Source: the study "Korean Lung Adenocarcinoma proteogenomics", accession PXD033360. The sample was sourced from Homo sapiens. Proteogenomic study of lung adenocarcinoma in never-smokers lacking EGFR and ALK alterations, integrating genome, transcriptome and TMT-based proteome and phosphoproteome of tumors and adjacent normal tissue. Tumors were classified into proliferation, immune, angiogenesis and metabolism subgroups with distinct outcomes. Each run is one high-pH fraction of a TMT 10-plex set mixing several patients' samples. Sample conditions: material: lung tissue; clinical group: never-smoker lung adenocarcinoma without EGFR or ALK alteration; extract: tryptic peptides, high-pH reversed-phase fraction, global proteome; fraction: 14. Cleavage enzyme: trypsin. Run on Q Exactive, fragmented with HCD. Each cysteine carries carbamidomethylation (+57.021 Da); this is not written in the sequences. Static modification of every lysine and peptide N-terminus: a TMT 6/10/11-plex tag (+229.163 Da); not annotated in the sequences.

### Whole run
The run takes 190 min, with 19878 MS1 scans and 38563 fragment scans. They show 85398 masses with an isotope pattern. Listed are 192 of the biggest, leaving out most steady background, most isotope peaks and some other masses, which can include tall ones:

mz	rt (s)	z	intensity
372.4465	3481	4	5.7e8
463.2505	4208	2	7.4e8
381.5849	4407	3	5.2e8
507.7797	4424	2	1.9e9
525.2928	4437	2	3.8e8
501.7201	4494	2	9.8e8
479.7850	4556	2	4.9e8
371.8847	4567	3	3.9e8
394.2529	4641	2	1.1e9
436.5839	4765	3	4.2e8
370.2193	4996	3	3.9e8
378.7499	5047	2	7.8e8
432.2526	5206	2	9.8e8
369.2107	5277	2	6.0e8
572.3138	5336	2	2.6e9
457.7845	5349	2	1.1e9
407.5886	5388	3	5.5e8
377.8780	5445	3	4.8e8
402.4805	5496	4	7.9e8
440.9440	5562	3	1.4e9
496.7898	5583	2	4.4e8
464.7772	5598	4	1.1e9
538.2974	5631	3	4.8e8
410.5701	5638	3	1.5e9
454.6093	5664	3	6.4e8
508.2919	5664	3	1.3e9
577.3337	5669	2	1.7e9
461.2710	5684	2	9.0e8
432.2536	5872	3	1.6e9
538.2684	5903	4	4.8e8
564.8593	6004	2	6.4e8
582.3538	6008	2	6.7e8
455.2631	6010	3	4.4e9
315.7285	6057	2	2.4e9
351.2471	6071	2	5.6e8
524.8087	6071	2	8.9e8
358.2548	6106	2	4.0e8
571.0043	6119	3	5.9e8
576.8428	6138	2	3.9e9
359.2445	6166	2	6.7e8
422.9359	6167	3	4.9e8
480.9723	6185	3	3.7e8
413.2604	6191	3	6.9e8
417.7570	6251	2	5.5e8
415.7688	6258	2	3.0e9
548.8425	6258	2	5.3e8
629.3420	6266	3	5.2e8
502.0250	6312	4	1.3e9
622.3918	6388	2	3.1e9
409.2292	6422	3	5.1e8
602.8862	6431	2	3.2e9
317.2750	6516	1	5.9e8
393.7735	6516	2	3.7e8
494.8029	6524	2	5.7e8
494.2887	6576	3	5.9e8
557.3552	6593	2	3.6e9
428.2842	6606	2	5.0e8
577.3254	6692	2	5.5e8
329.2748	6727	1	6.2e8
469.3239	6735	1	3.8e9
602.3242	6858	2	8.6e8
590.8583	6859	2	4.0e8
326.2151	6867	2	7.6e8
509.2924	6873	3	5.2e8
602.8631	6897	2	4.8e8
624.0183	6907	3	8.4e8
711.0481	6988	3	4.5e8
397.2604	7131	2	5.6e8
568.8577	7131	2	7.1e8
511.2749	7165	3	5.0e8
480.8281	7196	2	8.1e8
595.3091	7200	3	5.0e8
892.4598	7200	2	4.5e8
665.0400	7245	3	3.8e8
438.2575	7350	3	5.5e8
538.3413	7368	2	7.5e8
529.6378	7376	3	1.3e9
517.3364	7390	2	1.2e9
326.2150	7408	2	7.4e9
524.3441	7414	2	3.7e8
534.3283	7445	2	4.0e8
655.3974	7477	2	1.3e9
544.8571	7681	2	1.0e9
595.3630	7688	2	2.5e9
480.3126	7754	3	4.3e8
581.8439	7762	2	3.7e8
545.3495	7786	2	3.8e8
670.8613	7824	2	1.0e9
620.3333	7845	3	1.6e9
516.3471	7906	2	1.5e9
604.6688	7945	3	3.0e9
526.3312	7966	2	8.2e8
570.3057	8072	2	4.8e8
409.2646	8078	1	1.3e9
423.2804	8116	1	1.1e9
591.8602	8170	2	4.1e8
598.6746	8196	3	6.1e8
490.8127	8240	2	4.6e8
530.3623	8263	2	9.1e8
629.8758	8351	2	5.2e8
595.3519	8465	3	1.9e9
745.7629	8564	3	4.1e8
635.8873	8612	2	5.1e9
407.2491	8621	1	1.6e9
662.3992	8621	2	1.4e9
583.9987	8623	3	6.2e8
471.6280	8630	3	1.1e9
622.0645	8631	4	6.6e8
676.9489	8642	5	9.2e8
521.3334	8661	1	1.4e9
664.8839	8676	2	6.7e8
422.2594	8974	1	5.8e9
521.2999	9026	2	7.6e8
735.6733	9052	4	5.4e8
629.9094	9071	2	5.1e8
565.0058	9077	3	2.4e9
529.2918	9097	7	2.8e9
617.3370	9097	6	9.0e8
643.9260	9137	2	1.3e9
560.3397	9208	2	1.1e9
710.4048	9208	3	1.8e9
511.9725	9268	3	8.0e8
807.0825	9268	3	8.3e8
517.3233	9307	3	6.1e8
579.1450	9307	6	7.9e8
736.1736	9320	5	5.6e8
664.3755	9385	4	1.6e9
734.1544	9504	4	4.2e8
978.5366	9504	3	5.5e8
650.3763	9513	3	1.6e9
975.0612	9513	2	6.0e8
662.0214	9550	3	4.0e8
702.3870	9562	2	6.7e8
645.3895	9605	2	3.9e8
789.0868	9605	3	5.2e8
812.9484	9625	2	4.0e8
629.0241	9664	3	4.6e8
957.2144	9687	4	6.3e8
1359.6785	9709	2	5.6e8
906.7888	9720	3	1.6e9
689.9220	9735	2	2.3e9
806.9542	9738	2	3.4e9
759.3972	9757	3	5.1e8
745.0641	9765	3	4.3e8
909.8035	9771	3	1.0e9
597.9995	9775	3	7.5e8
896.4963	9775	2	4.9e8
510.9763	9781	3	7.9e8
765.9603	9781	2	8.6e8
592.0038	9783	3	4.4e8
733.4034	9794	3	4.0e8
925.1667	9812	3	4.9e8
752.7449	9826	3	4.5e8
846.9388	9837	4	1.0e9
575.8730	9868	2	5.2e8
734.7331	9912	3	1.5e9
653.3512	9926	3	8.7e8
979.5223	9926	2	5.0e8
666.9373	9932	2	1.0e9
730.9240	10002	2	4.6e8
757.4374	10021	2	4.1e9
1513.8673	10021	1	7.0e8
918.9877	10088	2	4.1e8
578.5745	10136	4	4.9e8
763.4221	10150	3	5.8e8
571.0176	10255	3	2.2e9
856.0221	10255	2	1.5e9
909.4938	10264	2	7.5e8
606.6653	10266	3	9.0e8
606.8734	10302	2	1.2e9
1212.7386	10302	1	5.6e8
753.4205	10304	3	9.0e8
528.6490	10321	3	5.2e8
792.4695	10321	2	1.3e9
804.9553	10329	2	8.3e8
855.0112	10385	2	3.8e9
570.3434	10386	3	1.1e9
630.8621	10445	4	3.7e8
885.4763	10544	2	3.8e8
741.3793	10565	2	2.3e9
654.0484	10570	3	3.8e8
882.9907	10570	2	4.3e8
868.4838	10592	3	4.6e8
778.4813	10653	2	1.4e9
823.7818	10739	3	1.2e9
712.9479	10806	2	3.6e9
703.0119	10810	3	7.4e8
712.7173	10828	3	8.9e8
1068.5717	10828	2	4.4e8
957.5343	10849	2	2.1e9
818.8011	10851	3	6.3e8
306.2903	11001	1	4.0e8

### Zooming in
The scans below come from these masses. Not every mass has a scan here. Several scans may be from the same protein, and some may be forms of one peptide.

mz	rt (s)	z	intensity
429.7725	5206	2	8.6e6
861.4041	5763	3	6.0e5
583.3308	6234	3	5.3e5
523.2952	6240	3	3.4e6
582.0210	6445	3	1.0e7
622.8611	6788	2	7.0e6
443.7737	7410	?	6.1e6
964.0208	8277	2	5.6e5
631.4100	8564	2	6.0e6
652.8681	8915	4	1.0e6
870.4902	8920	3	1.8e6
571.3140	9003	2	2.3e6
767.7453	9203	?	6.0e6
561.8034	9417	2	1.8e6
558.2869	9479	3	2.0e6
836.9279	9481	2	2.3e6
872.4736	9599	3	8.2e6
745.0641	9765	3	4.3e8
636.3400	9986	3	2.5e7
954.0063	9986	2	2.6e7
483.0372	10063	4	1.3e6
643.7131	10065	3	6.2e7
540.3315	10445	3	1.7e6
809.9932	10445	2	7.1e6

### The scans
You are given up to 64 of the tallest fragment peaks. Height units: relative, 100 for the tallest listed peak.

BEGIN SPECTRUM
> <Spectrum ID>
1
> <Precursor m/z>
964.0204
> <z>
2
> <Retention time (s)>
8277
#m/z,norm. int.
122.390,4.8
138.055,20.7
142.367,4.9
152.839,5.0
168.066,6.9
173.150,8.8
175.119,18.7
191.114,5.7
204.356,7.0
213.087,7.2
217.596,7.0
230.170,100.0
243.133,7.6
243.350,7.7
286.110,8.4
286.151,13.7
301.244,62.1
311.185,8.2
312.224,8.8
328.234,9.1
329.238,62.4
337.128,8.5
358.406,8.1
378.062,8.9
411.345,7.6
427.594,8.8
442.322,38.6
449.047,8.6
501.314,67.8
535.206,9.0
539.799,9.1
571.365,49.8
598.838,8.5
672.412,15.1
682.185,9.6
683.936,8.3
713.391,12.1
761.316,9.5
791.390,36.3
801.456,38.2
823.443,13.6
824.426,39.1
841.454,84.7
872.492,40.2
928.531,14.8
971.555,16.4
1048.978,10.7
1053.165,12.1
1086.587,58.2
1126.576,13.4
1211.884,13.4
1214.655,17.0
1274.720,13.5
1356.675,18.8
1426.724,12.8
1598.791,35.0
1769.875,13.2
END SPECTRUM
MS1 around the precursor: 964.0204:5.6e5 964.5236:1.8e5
Suggested sequence: VLETEAVDQPDVVQR (0.99)
Source protein: Brefeldin A-inhibited guanine nucleotide-exchange protein 3 (ARFGEF3, Q5TH69)
Assigned peaks:
175.119  y(1)
213.087  int. PD
230.170  cleaved tag
243.133  int. LE
286.151  y(2)-NH3
301.244  a(1)
329.238  b(1)
442.322  b(2)
501.314  y(4)
571.365  b(3)
672.412  b(4)
713.391  y(6)
791.390  y(14)-NH3^2+
801.456  b(5)
823.443  y(7)-H2O
824.426  y(7)-NH3
841.454  y(7)
872.492  b(6)
971.555  b(7)
1086.587  b(8)
1126.576  y(10)
1214.655  b(9)
1356.675  y(12)
1426.724  b(11)
1598.791  y(14)

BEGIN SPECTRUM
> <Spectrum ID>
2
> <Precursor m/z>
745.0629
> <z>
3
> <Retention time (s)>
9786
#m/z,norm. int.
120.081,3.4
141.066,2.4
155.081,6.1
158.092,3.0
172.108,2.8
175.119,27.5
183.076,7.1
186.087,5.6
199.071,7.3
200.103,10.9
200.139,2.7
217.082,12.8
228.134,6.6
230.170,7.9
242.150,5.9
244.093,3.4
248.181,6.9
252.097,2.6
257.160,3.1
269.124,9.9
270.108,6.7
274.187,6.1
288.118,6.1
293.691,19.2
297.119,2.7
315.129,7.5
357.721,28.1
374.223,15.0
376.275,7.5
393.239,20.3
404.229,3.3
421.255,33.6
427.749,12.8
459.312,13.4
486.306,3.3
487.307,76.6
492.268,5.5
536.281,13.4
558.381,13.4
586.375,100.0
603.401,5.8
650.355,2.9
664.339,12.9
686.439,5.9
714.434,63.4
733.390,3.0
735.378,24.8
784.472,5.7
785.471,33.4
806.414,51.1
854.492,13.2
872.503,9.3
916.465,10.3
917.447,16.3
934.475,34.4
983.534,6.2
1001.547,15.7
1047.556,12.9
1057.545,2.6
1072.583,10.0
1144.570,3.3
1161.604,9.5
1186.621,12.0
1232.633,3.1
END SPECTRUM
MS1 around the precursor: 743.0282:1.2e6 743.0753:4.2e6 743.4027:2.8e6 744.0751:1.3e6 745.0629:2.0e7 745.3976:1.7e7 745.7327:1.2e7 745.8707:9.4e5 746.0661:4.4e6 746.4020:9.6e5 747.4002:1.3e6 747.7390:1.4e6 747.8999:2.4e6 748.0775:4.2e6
Suggested sequence: GSLVQASEANLQAAQDFVR (0.99)
Source protein: Inter-alpha-trypsin inhibitor heavy chain H1 (ITIH1, P19827)
Assigned peaks:
120.081  imm(F)
158.092  y(1)-NH3
172.108  int. QA-CO
175.119  y(1)
186.087  int. AN
199.071  int. SE-H2O
200.103  int. QA
200.139  int. VQ-CO
217.082  int. SE
228.134  int. VQ
230.170  cleaved tag
242.150  int. LQ
244.093  int. QD
257.160  y(2)-NH3
270.108  int. ASE-H2O
274.187  y(2)
288.118  int. ASE
297.119  int. EAN-H2O
315.129  int. EAN
374.223  b(2)
404.229  y(3)-NH3
421.255  y(3)
459.312  a(3)
487.307  b(3)
536.281  y(4)
558.381  a(4)
586.375  b(4)
664.339  y(5)
686.439  a(5)
714.434  b(5)
735.378  y(6)
785.471  b(6)
806.414  y(7)
854.492  b(7)-H2O
872.503  b(7)
916.465  y(8)-H2O
917.447  y(8)-NH3
934.475  y(8)
983.534  b(8)-H2O
1001.547  b(8)
1047.556  y(9)
1072.583  b(9)
1144.570  y(10)-NH3
1161.604  y(10)
1186.621  b(10)
1232.633  y(11)

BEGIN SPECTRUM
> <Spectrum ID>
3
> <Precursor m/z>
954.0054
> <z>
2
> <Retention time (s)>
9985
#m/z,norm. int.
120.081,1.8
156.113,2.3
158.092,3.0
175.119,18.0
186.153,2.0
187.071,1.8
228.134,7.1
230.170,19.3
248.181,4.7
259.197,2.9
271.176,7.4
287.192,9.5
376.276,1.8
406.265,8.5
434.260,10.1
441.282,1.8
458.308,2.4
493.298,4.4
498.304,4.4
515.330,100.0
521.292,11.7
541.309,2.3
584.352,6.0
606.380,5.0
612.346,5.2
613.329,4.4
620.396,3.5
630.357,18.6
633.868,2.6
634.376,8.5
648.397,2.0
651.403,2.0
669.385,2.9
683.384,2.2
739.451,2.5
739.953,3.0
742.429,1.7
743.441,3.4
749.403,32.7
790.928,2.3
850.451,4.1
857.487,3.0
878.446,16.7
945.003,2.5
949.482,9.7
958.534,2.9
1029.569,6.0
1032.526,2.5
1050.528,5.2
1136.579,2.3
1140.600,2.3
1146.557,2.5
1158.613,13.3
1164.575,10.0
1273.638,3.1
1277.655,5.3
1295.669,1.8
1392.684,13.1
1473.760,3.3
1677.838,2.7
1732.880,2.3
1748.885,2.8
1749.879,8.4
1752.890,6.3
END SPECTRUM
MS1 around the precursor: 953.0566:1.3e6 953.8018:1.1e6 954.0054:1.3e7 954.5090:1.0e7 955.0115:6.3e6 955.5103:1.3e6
Suggested sequence: GFSLDEATNLN(deam)GGLLR (0.99)
Source protein: Inter-alpha-trypsin inhibitor heavy chain H1 (ITIH1, P19827)
Assigned peaks:
120.081  imm(F)
158.092  y(1)-NH3
175.119  y(1)
228.134  int. NL
230.170  cleaved tag
259.197  a(1)
271.176  y(2)-NH3
287.192  b(1)
406.265  a(2)
434.260  b(2)
441.282  y(4)-NH3
458.308  y(4)
493.298  a(3)
498.304  y(5)-NH3
515.330  y(5)
521.292  b(3)
606.380  a(4)
613.329  y(6)-NH3
630.357  y(6)
634.376  b(4)
743.441  y(7)
749.403  b(5)
850.451  a(6)
857.487  y(8)
878.446  b(6)
945.003  prec-H2O^2+
949.482  b(7)
958.534  y(9)
1029.569  y(10)
1032.526  b(8)-H2O
1050.528  b(8)
1136.579  a(9)
1140.600  y(11)-H2O
1146.557  b(9)-H2O
1158.613  y(11)
1164.575  b(9)
1273.638  y(12)
1277.655  b(10)
1392.684  b(11)
1473.760  y(14)

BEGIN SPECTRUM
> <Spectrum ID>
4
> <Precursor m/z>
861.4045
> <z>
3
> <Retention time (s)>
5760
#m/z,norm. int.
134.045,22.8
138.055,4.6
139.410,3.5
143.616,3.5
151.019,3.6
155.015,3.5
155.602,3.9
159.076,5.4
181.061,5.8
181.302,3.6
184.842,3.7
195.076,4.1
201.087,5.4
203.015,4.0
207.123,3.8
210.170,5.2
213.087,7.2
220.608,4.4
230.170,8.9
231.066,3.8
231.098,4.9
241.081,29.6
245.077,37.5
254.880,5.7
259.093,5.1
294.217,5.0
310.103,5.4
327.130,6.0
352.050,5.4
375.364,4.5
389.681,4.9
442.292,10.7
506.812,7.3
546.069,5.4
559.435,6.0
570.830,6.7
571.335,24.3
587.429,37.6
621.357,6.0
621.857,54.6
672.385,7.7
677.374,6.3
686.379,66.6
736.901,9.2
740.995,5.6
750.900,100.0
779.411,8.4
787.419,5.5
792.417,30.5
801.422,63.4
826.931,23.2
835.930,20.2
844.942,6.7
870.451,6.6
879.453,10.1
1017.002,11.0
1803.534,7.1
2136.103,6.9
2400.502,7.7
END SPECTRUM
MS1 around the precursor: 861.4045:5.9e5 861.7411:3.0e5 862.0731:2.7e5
Suggested sequence: KPAQEETEETSSQESAEED (0.99)
Source protein: High mobility group protein HMGI-C (HMGA2, P52926)
Assigned peaks:
134.045  y(1)
159.076  int. SA
201.087  int. AE
213.087  int. ET-H2O
230.170  cleaved tag
231.098  int. ET
241.081  int. EE-H2O
245.077  y(2)-H2O
259.093  int. EE
294.217  b(1)^2+
442.292  b(4)^2+
506.812  b(5)^2+
559.435  a(1)
571.335  b(6)^2+
587.429  b(1)
621.857  b(7)^2+
677.374  b(8)-H2O^2+
686.379  b(8)^2+
750.900  b(9)^2+
792.417  b(10)-H2O^2+
801.422  b(10)^2+
835.930  b(11)-H2O^2+
844.942  b(11)^2+
879.453  b(12)-H2O^2+
1017.002  b(14)^2+

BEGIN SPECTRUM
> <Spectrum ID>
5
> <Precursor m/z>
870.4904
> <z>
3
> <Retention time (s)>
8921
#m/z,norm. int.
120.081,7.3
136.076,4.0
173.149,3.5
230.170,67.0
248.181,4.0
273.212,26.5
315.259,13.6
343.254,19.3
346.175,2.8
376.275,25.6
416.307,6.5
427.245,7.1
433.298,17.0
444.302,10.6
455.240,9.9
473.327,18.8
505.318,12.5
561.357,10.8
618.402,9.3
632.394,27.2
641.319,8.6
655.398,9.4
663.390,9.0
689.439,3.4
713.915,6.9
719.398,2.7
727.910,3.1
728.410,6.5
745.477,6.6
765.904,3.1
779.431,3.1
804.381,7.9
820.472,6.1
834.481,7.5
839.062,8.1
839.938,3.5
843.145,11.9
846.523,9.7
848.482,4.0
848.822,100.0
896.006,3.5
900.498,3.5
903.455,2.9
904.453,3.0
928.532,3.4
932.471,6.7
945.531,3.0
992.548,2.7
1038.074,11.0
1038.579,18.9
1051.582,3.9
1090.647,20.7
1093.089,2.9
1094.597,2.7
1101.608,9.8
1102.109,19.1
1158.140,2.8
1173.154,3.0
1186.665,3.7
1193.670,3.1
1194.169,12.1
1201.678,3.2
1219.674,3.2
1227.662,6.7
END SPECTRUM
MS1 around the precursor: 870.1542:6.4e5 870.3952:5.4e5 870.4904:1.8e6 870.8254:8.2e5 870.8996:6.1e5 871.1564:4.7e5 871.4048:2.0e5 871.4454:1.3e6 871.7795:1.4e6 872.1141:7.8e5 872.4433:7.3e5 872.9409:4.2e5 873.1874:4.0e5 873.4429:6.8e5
Suggested sequence: LTM(ox)QVSSLQREPFTIAQGK at M+1 (0.99)
Source protein: Protein DEK (DEK, P35659)
Assigned peaks:
120.081  imm(F)
230.170  cleaved tag
315.259  a(1)
343.254  b(1)
346.175  int. PFT
376.275  y(1)
416.307  a(2)
433.298  y(2)
444.302  b(2)
561.357  y(3)
632.394  y(4)
655.398  b(4)-CH4SO
719.398  b(4)
745.477  y(5)
846.523  y(6)
848.822  prec-CH4SO^3+
896.006  y(14)^2+
928.532  b(7)-CH4SO
945.531  y(15)^2+
1090.647  y(8)
1201.678  y(9)-H2O

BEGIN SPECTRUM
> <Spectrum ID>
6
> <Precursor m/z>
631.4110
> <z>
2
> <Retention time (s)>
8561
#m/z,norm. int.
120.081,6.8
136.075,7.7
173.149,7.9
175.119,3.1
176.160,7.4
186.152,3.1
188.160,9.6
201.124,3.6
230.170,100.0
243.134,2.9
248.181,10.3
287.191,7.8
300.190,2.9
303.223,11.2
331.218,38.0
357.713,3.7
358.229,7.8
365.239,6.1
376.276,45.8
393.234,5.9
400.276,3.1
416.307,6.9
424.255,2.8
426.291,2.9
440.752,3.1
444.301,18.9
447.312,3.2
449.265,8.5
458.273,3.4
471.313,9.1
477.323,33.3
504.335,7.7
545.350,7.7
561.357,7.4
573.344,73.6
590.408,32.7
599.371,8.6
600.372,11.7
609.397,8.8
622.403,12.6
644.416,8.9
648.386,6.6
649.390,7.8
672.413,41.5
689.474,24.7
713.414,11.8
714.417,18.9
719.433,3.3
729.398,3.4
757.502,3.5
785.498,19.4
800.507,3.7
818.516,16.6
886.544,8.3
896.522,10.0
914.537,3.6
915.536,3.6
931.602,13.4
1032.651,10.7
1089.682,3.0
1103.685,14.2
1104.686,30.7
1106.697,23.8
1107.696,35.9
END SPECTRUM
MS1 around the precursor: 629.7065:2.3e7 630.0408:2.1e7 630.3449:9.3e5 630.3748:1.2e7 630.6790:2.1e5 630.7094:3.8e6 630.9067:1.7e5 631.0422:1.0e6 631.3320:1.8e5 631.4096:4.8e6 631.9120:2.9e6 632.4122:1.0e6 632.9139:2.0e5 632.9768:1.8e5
Suggested sequence: TLEVLTK (0.99)
Source protein: RNA-binding protein 26 (RBM26, Q5T8P6) (or a close relative)
Assigned peaks:
230.170  cleaved tag
243.134  int. LE
303.223  a(1)
331.218  b(1)
376.276  y(1)
416.307  a(2)
426.291  b(2)-H2O
444.301  b(2)
477.323  y(2)
545.350  a(3)
573.344  b(3)
590.408  y(3)
622.403  prec-H2O^2+
644.416  a(4)
672.413  b(4)
689.474  y(4)
757.502  a(5)
785.498  b(5)
800.507  y(5)-H2O
818.516  y(5)
886.544  b(6)
931.602  y(6)

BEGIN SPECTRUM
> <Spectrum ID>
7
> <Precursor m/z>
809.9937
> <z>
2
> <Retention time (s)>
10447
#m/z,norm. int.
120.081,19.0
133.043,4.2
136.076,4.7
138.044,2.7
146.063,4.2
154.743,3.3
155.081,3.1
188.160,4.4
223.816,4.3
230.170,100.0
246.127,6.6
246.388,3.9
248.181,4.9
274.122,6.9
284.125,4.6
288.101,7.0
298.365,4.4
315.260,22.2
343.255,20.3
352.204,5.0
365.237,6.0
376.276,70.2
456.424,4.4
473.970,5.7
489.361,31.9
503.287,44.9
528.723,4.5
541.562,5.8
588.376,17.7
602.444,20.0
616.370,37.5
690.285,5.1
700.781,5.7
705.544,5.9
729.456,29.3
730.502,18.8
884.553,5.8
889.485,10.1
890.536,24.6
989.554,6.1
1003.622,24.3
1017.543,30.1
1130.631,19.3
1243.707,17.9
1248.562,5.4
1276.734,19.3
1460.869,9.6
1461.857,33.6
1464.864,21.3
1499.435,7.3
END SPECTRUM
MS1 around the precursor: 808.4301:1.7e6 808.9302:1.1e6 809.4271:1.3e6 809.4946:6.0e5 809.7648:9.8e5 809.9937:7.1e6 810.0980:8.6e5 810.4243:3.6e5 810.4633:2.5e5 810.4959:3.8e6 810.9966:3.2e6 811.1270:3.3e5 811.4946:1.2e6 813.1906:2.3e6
Suggested sequence: LCILCQILK (0.99)
Source protein: Spatacsin (SPG11, Q96JI7)
Assigned peaks:
133.043  imm(C(cam))
230.170  cleaved tag
246.127  int. CI-CO
274.122  int. CI
315.260  a(1)
343.255  b(1)
376.276  y(1)
489.361  y(2)
503.287  b(2)
588.376  a(3)
602.444  y(3)
616.370  b(3)
729.456  b(4)
730.502  y(4)
889.485  b(5)
890.536  y(5)
989.554  a(6)
1003.622  y(6)
1017.543  b(6)
1130.631  b(7)
1243.707  b(8)
1276.734  y(8)

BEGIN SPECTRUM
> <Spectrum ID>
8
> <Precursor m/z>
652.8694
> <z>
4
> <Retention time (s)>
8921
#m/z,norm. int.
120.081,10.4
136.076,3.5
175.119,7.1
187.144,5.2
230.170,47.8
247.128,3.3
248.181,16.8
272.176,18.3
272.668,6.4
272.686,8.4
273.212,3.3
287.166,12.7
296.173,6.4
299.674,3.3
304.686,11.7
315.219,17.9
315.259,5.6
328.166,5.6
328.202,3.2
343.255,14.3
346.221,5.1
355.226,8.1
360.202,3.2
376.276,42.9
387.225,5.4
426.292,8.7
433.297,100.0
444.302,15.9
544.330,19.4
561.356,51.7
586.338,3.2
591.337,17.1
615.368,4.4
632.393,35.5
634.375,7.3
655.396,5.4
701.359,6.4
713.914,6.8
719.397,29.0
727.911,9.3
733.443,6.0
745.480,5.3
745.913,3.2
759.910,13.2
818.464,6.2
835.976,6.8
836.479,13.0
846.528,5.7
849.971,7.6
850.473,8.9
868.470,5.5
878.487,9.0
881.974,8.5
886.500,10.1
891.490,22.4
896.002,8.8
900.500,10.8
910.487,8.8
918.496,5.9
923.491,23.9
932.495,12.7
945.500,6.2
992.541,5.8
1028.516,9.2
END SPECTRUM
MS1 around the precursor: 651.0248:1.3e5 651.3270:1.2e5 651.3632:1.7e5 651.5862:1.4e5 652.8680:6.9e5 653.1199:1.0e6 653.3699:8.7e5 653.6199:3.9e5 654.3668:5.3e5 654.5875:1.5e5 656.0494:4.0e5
Suggested sequence: LTM(ox)QVSSLQREPFTIAQGK (0.99)
Source protein: Protein DEK (DEK, P35659)
Assigned peaks:
120.081  imm(F)
230.170  cleaved tag
272.668  y(3)-NH3^2+
315.259  a(1)
343.255  b(1)
376.276  y(1)
387.225  int. VSSL
426.292  b(2)-H2O
433.297  y(2)
444.302  b(2)
544.330  y(3)-NH3
561.356  y(3)
591.337  b(3)
615.368  y(4)-NH3
632.393  y(4)
655.396  b(4)-CH4SO
719.397  b(4)
745.480  y(5)
759.910  b(11)^2+
818.464  b(5)
846.528  y(6)
881.974  b(13)^2+
896.002  y(14)^2+
923.491  b(14)-H2O^2+
932.495  b(14)^2+

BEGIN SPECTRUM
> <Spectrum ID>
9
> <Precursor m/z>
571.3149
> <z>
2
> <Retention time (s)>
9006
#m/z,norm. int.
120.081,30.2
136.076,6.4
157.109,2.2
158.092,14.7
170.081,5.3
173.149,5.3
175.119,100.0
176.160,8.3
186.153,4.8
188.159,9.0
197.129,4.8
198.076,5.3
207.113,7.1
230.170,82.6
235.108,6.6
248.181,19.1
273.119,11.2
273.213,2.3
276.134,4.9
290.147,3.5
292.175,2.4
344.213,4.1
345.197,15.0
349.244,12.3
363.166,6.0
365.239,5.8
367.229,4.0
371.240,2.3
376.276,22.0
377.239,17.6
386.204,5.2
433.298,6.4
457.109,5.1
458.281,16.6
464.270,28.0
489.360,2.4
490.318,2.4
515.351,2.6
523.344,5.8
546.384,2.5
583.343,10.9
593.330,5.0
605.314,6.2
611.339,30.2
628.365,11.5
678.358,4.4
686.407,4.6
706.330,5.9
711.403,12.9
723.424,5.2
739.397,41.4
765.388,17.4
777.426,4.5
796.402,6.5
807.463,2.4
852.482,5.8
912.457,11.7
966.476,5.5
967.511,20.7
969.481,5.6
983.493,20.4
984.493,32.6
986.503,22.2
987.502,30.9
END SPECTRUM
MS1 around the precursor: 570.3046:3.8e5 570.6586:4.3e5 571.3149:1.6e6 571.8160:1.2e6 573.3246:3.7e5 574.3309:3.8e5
Suggested sequence: FSFQIDR (0.99)
Source protein: Spatacsin (SPG11, Q96JI7)
Assigned peaks:
120.081  imm(F)
157.109  y(1)-H2O
158.092  y(1)-NH3
175.119  y(1)
207.113  int. SF-CO
230.170  cleaved tag
235.108  int. SF
273.119  y(2)-NH3
276.134  int. FQ
290.147  y(2)
349.244  a(1)
363.166  int. SFQ
377.239  b(1)
386.204  y(3)-NH3
464.270  b(2)
583.343  a(3)
593.330  b(3)-H2O
611.339  b(3)
678.358  y(5)
711.403  a(4)
739.397  b(4)
765.388  y(6)
852.482  b(5)
967.511  b(6)

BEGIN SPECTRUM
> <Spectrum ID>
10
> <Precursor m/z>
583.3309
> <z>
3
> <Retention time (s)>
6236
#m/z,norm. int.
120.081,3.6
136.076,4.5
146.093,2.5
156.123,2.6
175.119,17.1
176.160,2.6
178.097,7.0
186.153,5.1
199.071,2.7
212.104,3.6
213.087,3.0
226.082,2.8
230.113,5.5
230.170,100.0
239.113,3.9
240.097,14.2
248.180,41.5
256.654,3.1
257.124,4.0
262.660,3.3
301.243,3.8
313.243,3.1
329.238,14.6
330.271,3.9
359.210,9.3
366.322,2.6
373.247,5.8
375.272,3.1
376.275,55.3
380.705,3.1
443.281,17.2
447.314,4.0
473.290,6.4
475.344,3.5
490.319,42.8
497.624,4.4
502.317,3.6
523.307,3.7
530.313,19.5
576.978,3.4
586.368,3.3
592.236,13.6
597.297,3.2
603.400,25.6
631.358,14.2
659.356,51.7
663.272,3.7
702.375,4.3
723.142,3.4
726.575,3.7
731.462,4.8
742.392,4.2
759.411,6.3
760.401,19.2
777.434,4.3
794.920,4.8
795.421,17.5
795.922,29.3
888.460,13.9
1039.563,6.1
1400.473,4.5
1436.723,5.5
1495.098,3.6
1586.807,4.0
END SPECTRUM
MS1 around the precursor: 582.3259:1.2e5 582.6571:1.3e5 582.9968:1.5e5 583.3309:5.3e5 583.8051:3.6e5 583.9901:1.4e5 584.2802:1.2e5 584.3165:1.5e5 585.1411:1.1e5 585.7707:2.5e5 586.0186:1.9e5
Suggested sequence: VNSETQQQLNK at M+1 (0.99)
Source protein: Cyclin-dependent kinase 13 (CDK13, Q14004)
Assigned peaks:
212.104  int. TQ-H2O
230.113  int. TQ
230.170  cleaved tag
257.124  int. QQ
301.243  a(1)
329.238  b(1)
376.275  y(1)
443.281  b(2)
473.290  y(2)-NH3
490.319  y(2)
502.317  a(3)
530.313  b(3)
603.400  y(3)
631.358  a(4)
659.356  b(4)
731.462  y(4)
742.392  b(5)-H2O
760.401  b(5)
888.460  b(6)

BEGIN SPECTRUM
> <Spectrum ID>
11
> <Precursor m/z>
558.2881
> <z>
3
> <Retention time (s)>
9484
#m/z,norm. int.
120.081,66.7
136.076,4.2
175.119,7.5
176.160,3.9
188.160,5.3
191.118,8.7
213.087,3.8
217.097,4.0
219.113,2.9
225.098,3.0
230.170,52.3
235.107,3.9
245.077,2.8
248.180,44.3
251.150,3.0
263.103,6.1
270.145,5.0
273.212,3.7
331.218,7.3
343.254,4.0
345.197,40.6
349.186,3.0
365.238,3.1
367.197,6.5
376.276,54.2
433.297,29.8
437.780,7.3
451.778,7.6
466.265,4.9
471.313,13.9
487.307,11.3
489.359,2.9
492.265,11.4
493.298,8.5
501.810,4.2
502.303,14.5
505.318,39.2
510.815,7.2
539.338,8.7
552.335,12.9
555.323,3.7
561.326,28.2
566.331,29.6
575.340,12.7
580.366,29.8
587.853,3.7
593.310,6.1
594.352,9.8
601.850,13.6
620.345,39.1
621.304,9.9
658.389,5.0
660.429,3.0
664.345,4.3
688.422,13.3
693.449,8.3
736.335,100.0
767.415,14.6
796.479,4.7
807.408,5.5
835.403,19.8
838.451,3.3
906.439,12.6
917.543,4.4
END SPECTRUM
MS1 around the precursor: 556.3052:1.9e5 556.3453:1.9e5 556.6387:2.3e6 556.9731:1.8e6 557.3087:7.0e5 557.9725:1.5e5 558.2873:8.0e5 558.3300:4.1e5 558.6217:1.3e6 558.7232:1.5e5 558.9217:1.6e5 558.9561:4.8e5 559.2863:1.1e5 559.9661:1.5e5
Suggested sequence: N(deam)FEDVAFDEK (0.99)
Source protein: Protein disulfide-isomerase (P4HB, P07237)
Assigned peaks:
120.081  imm(F)
191.118  int. AF-CO
219.113  int. AF
230.170  cleaved tag
235.107  int. FD-CO
245.077  int. ED
263.103  int. FD
345.197  b(1)
376.276  y(1)
487.307  y(2)-H2O
492.265  b(2)
505.318  y(2)
593.310  a(3)
620.345  y(3)
621.304  b(3)
736.335  b(4)
767.415  y(4)
807.408  a(5)
835.403  b(5)
838.451  y(5)
906.439  b(6)

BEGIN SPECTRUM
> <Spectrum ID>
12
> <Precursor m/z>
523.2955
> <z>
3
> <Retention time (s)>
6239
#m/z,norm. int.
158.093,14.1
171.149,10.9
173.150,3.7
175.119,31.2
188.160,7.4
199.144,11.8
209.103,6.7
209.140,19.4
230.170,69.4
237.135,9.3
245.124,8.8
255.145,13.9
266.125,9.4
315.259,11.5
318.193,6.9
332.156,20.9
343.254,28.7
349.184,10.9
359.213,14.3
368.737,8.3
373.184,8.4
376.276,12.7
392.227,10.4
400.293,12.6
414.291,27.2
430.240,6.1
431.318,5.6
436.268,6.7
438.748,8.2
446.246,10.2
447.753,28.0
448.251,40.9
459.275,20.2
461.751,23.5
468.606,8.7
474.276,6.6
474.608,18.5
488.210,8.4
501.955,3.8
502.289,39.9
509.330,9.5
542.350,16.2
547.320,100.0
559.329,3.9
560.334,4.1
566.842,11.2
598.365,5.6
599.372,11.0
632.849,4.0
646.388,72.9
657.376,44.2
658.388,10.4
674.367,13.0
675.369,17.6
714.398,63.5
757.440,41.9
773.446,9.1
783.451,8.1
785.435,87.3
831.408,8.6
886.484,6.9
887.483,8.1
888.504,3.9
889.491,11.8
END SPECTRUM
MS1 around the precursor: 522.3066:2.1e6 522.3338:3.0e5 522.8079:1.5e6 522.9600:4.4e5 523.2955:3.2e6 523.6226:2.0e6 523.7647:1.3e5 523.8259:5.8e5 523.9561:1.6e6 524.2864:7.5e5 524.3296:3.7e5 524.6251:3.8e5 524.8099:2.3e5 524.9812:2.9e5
Suggested sequence: LAQDGAHVVVSSR (0.99)
Source protein: Dehydrogenase/reductase SDR family member 4 (DHRS4, Q9BTZ2)
Assigned peaks:
158.093  y(1)-NH3
171.149  int. VV-CO
175.119  y(1)
199.144  int. VV
209.103  int. AH
209.140  int. HV-CO
230.170  cleaved tag
237.135  int. HV
245.124  y(2)-NH3
266.125  int. GAH
315.259  a(1)
332.156  y(3)-NH3
343.254  b(1)
349.184  y(3)
392.227  y(7)^2+
414.291  b(2)
430.240  y(4)-H2O
448.251  y(4)
461.751  b(7)^2+
542.350  b(3)
547.320  y(5)
646.388  y(6)
657.376  b(4)
714.398  b(5)
757.440  a(6)
783.451  y(7)
785.435  b(6)

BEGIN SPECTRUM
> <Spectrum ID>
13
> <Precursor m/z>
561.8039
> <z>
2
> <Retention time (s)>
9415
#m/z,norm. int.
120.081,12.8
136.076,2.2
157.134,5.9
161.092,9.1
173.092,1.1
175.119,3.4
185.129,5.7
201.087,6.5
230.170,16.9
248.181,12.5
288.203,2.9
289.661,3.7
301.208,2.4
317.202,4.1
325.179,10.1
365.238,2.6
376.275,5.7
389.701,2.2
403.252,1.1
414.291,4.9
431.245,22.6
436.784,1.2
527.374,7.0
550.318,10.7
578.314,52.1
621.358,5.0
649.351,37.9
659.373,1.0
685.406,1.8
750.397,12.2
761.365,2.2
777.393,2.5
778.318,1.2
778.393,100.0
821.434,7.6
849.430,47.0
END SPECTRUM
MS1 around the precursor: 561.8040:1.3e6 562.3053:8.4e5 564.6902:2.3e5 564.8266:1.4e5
Suggested sequence: SNFAEALAA (0.99)
Source protein: Protein disulfide-isomerase (P4HB, P07237)
Assigned peaks:
120.081  imm(F)
157.134  int. AL-CO
161.092  y(2)
173.092  int. AE-CO
185.129  int. AL
201.087  int. AE
230.170  cleaved tag
317.202  b(1)
403.252  a(2)
431.245  b(2)
550.318  a(3)
578.314  b(3)
621.358  a(4)
649.351  b(4)
750.397  a(5)
761.365  b(5)-NH3
778.393  b(5)
821.434  a(6)
849.430  b(6)

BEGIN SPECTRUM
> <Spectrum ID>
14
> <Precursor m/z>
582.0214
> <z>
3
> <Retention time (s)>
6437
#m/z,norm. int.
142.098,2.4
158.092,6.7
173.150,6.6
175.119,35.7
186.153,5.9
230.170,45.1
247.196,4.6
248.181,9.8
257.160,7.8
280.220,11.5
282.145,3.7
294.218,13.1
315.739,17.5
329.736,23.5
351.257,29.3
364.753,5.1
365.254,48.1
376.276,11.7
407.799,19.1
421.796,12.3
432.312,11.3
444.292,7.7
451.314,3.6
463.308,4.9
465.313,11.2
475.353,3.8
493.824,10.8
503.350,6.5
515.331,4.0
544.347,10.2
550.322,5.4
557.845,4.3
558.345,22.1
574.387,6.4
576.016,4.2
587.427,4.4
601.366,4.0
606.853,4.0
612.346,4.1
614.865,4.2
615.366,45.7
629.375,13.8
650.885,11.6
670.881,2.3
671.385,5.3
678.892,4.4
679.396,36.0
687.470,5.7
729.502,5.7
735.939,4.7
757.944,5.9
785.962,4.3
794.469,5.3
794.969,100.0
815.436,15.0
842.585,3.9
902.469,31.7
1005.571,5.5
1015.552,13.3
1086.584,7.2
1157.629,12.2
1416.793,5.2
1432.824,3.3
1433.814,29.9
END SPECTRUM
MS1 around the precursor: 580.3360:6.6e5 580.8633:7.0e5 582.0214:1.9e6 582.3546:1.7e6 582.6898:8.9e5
Suggested sequence: KAAISGENAGLVR (0.99)
Source protein: Inter-alpha-trypsin inhibitor heavy chain H1 (ITIH1, P19827)
Assigned peaks:
158.092  y(1)-NH3
175.119  y(1)
230.170  cleaved tag
257.160  y(2)-NH3
294.218  b(1)^2+
329.736  b(2)^2+
365.254  b(3)^2+
421.796  b(4)^2+
444.292  y(4)
465.313  b(5)^2+
493.824  b(6)^2+
515.331  y(5)
558.345  b(7)^2+
576.016  prec-H2O^3+
587.427  b(1)
606.853  b(8)-NH3^2+
612.346  y(6)-NH3
615.366  b(8)^2+
629.375  y(6)
650.885  b(9)^2+
670.881  b(10)-NH3^2+
679.396  b(10)^2+
729.502  b(3)
735.939  b(11)^2+
815.436  y(8)
842.585  b(4)
902.469  y(9)
1015.552  y(10)
1086.584  y(11)
1157.629  y(12)

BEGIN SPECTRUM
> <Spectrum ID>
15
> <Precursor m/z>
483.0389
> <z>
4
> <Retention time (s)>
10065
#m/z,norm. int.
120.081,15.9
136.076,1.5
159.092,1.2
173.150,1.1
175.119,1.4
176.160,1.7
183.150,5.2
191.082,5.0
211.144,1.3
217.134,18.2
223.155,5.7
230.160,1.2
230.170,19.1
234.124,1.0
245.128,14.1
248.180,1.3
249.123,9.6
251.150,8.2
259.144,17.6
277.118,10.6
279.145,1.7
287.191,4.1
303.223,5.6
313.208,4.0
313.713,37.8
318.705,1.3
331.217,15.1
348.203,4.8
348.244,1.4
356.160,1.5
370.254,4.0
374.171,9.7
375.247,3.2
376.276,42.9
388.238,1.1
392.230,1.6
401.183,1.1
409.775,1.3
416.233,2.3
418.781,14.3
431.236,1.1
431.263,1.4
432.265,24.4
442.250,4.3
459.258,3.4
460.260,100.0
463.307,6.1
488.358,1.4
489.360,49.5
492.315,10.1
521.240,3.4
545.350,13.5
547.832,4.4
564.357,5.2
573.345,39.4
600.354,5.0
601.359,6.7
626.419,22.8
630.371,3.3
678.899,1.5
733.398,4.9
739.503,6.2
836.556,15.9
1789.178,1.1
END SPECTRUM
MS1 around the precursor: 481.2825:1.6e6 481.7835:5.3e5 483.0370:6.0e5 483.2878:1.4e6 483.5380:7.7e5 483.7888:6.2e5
Suggested sequence: TEIPFEFPLHLK (0.99)
Source protein: Vacuolar protein sorting-associated protein 26C (VPS26C, O14972)
Assigned peaks:
120.081  imm(F)
183.150  int. IP-CO
211.144  int. IP
217.134  int. PF-CO
223.155  int. LH-CO
230.170  cleaved tag
245.128  int. PF
249.123  int. FE-CO
251.150  int. LH
277.118  int. FE
303.223  a(1)
313.713  y(3)^2+
331.217  b(1)
348.203  int. PLH
356.160  int. PFE-H2O
370.254  y(4)^2+
374.171  int. PFE
376.276  y(1)
418.781  y(5)^2+
432.265  a(2)
442.250  b(2)-H2O
460.260  b(2)
489.360  y(2)
492.315  y(6)^2+
521.240  int. PFEF
545.350  a(3)
547.832  y(7)-H2O^2+
573.345  b(3)
626.419  y(3)
630.371  y(8)^2+
678.899  y(9)^2+
739.503  y(4)
836.556  y(5)

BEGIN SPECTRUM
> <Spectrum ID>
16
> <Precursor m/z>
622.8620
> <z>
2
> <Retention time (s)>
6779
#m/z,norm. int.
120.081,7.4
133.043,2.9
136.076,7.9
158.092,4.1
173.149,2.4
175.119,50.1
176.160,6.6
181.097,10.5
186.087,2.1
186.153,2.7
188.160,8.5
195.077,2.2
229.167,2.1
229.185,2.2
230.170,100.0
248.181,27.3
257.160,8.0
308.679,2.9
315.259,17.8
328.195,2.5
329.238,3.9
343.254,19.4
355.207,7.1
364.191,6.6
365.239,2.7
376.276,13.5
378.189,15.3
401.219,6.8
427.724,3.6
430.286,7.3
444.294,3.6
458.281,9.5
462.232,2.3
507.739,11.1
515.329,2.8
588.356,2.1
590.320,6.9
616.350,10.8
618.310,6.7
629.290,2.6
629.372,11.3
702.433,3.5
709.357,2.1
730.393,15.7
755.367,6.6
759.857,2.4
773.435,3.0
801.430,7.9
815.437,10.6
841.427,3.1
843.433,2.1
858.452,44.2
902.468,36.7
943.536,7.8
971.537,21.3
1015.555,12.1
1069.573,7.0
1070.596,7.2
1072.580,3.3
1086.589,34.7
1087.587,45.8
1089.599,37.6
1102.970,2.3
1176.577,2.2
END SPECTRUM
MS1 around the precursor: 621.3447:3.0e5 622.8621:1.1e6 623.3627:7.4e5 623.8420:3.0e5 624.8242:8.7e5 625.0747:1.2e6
Relative to scan 14, the neutral mass is about 499.33 Da lighter. Shared peaks include that scan's y(1), y(4), y(5), y(6), y(8) and y(9). Shifted by that mass: that scan's b(4) to 343.254 (b(1) here).
Suggested sequence: ISGENAGLVR (0.99)
Source protein: Inter-alpha-trypsin inhibitor heavy chain H1 (ITIH1, P19827)
Assigned peaks:
158.092  y(1)-NH3
175.119  y(1)
230.170  cleaved tag
257.160  y(2)-NH3
315.259  a(1)
343.254  b(1)
430.286  b(2)
444.294  y(4)
515.329  y(5)
588.356  a(4)
616.350  b(4)
629.372  y(6)
730.393  b(5)
773.435  a(6)
801.430  b(6)
815.437  y(8)
841.427  b(7)-NH3
858.452  b(7)
902.468  y(9)
943.536  a(8)
971.537  b(8)
1070.596  b(9)

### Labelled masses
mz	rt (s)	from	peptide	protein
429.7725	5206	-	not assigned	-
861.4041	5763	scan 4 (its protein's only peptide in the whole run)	KPAQEETEETSSQESAEED	HMGA2 (rests on one peptide)
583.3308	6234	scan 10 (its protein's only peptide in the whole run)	VNSETQQQLNK at M+1	CDK13 (rests on one peptide)
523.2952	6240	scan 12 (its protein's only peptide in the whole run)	LAQDGAHVVVSSR	DHRS4 (rests on one peptide)
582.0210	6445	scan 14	KAAISGENAGLVR	ITIH1
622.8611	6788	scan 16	ISGENAGLVR	ITIH1
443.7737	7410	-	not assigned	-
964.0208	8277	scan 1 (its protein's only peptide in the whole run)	VLETEAVDQPDVVQR	ARFGEF3 (rests on one peptide)
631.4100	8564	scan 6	TLEVLTK	RBM26 (or a close relative)
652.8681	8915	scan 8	LTM(ox)QVSSLQREPFTIAQGK	DEK
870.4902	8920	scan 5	LTM(ox)QVSSLQREPFTIAQGK at M+1	DEK
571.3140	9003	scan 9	FSFQIDR	SPG11
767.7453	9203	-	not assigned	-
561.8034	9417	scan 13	SNFAEALAA	P4HB
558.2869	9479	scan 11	N(deam)FEDVAFDEK	P4HB
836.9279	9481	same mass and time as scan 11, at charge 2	N(deam)FEDVAFDEK	P4HB
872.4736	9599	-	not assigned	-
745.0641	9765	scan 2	GSLVQASEANLQAAQDFVR	ITIH1
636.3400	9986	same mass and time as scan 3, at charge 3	GFSLDEATNLN(deam)GGLLR	ITIH1
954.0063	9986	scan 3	GFSLDEATNLN(deam)GGLLR	ITIH1
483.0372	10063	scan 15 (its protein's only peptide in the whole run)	TEIPFEFPLHLK	VPS26C (rests on one peptide)
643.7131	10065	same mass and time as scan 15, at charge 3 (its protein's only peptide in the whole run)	TEIPFEFPLHLK	VPS26C (rests on one peptide)
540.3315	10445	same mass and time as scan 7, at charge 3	LCILCQILK	SPG11
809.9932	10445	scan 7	LCILCQILK	SPG11

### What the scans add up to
- Scans 2, 3, 14 and 16: 4 peptides of Inter-alpha-trypsin inhibitor heavy chain H1 (ITIH1, P19827). These scans cover residues 125-137 and 342-376 of its 911 residues.
- Scans 7 and 9: 2 peptides of Spatacsin (SPG11, Q96JI7). These scans cover residues 330-336 and 1642-1650 of its 2443 residues.
- Scans 11 and 13: 2 peptides of Protein disulfide-isomerase (P4HB, P07237). These scans cover residues 32-40 and 376-385 of its 508 residues.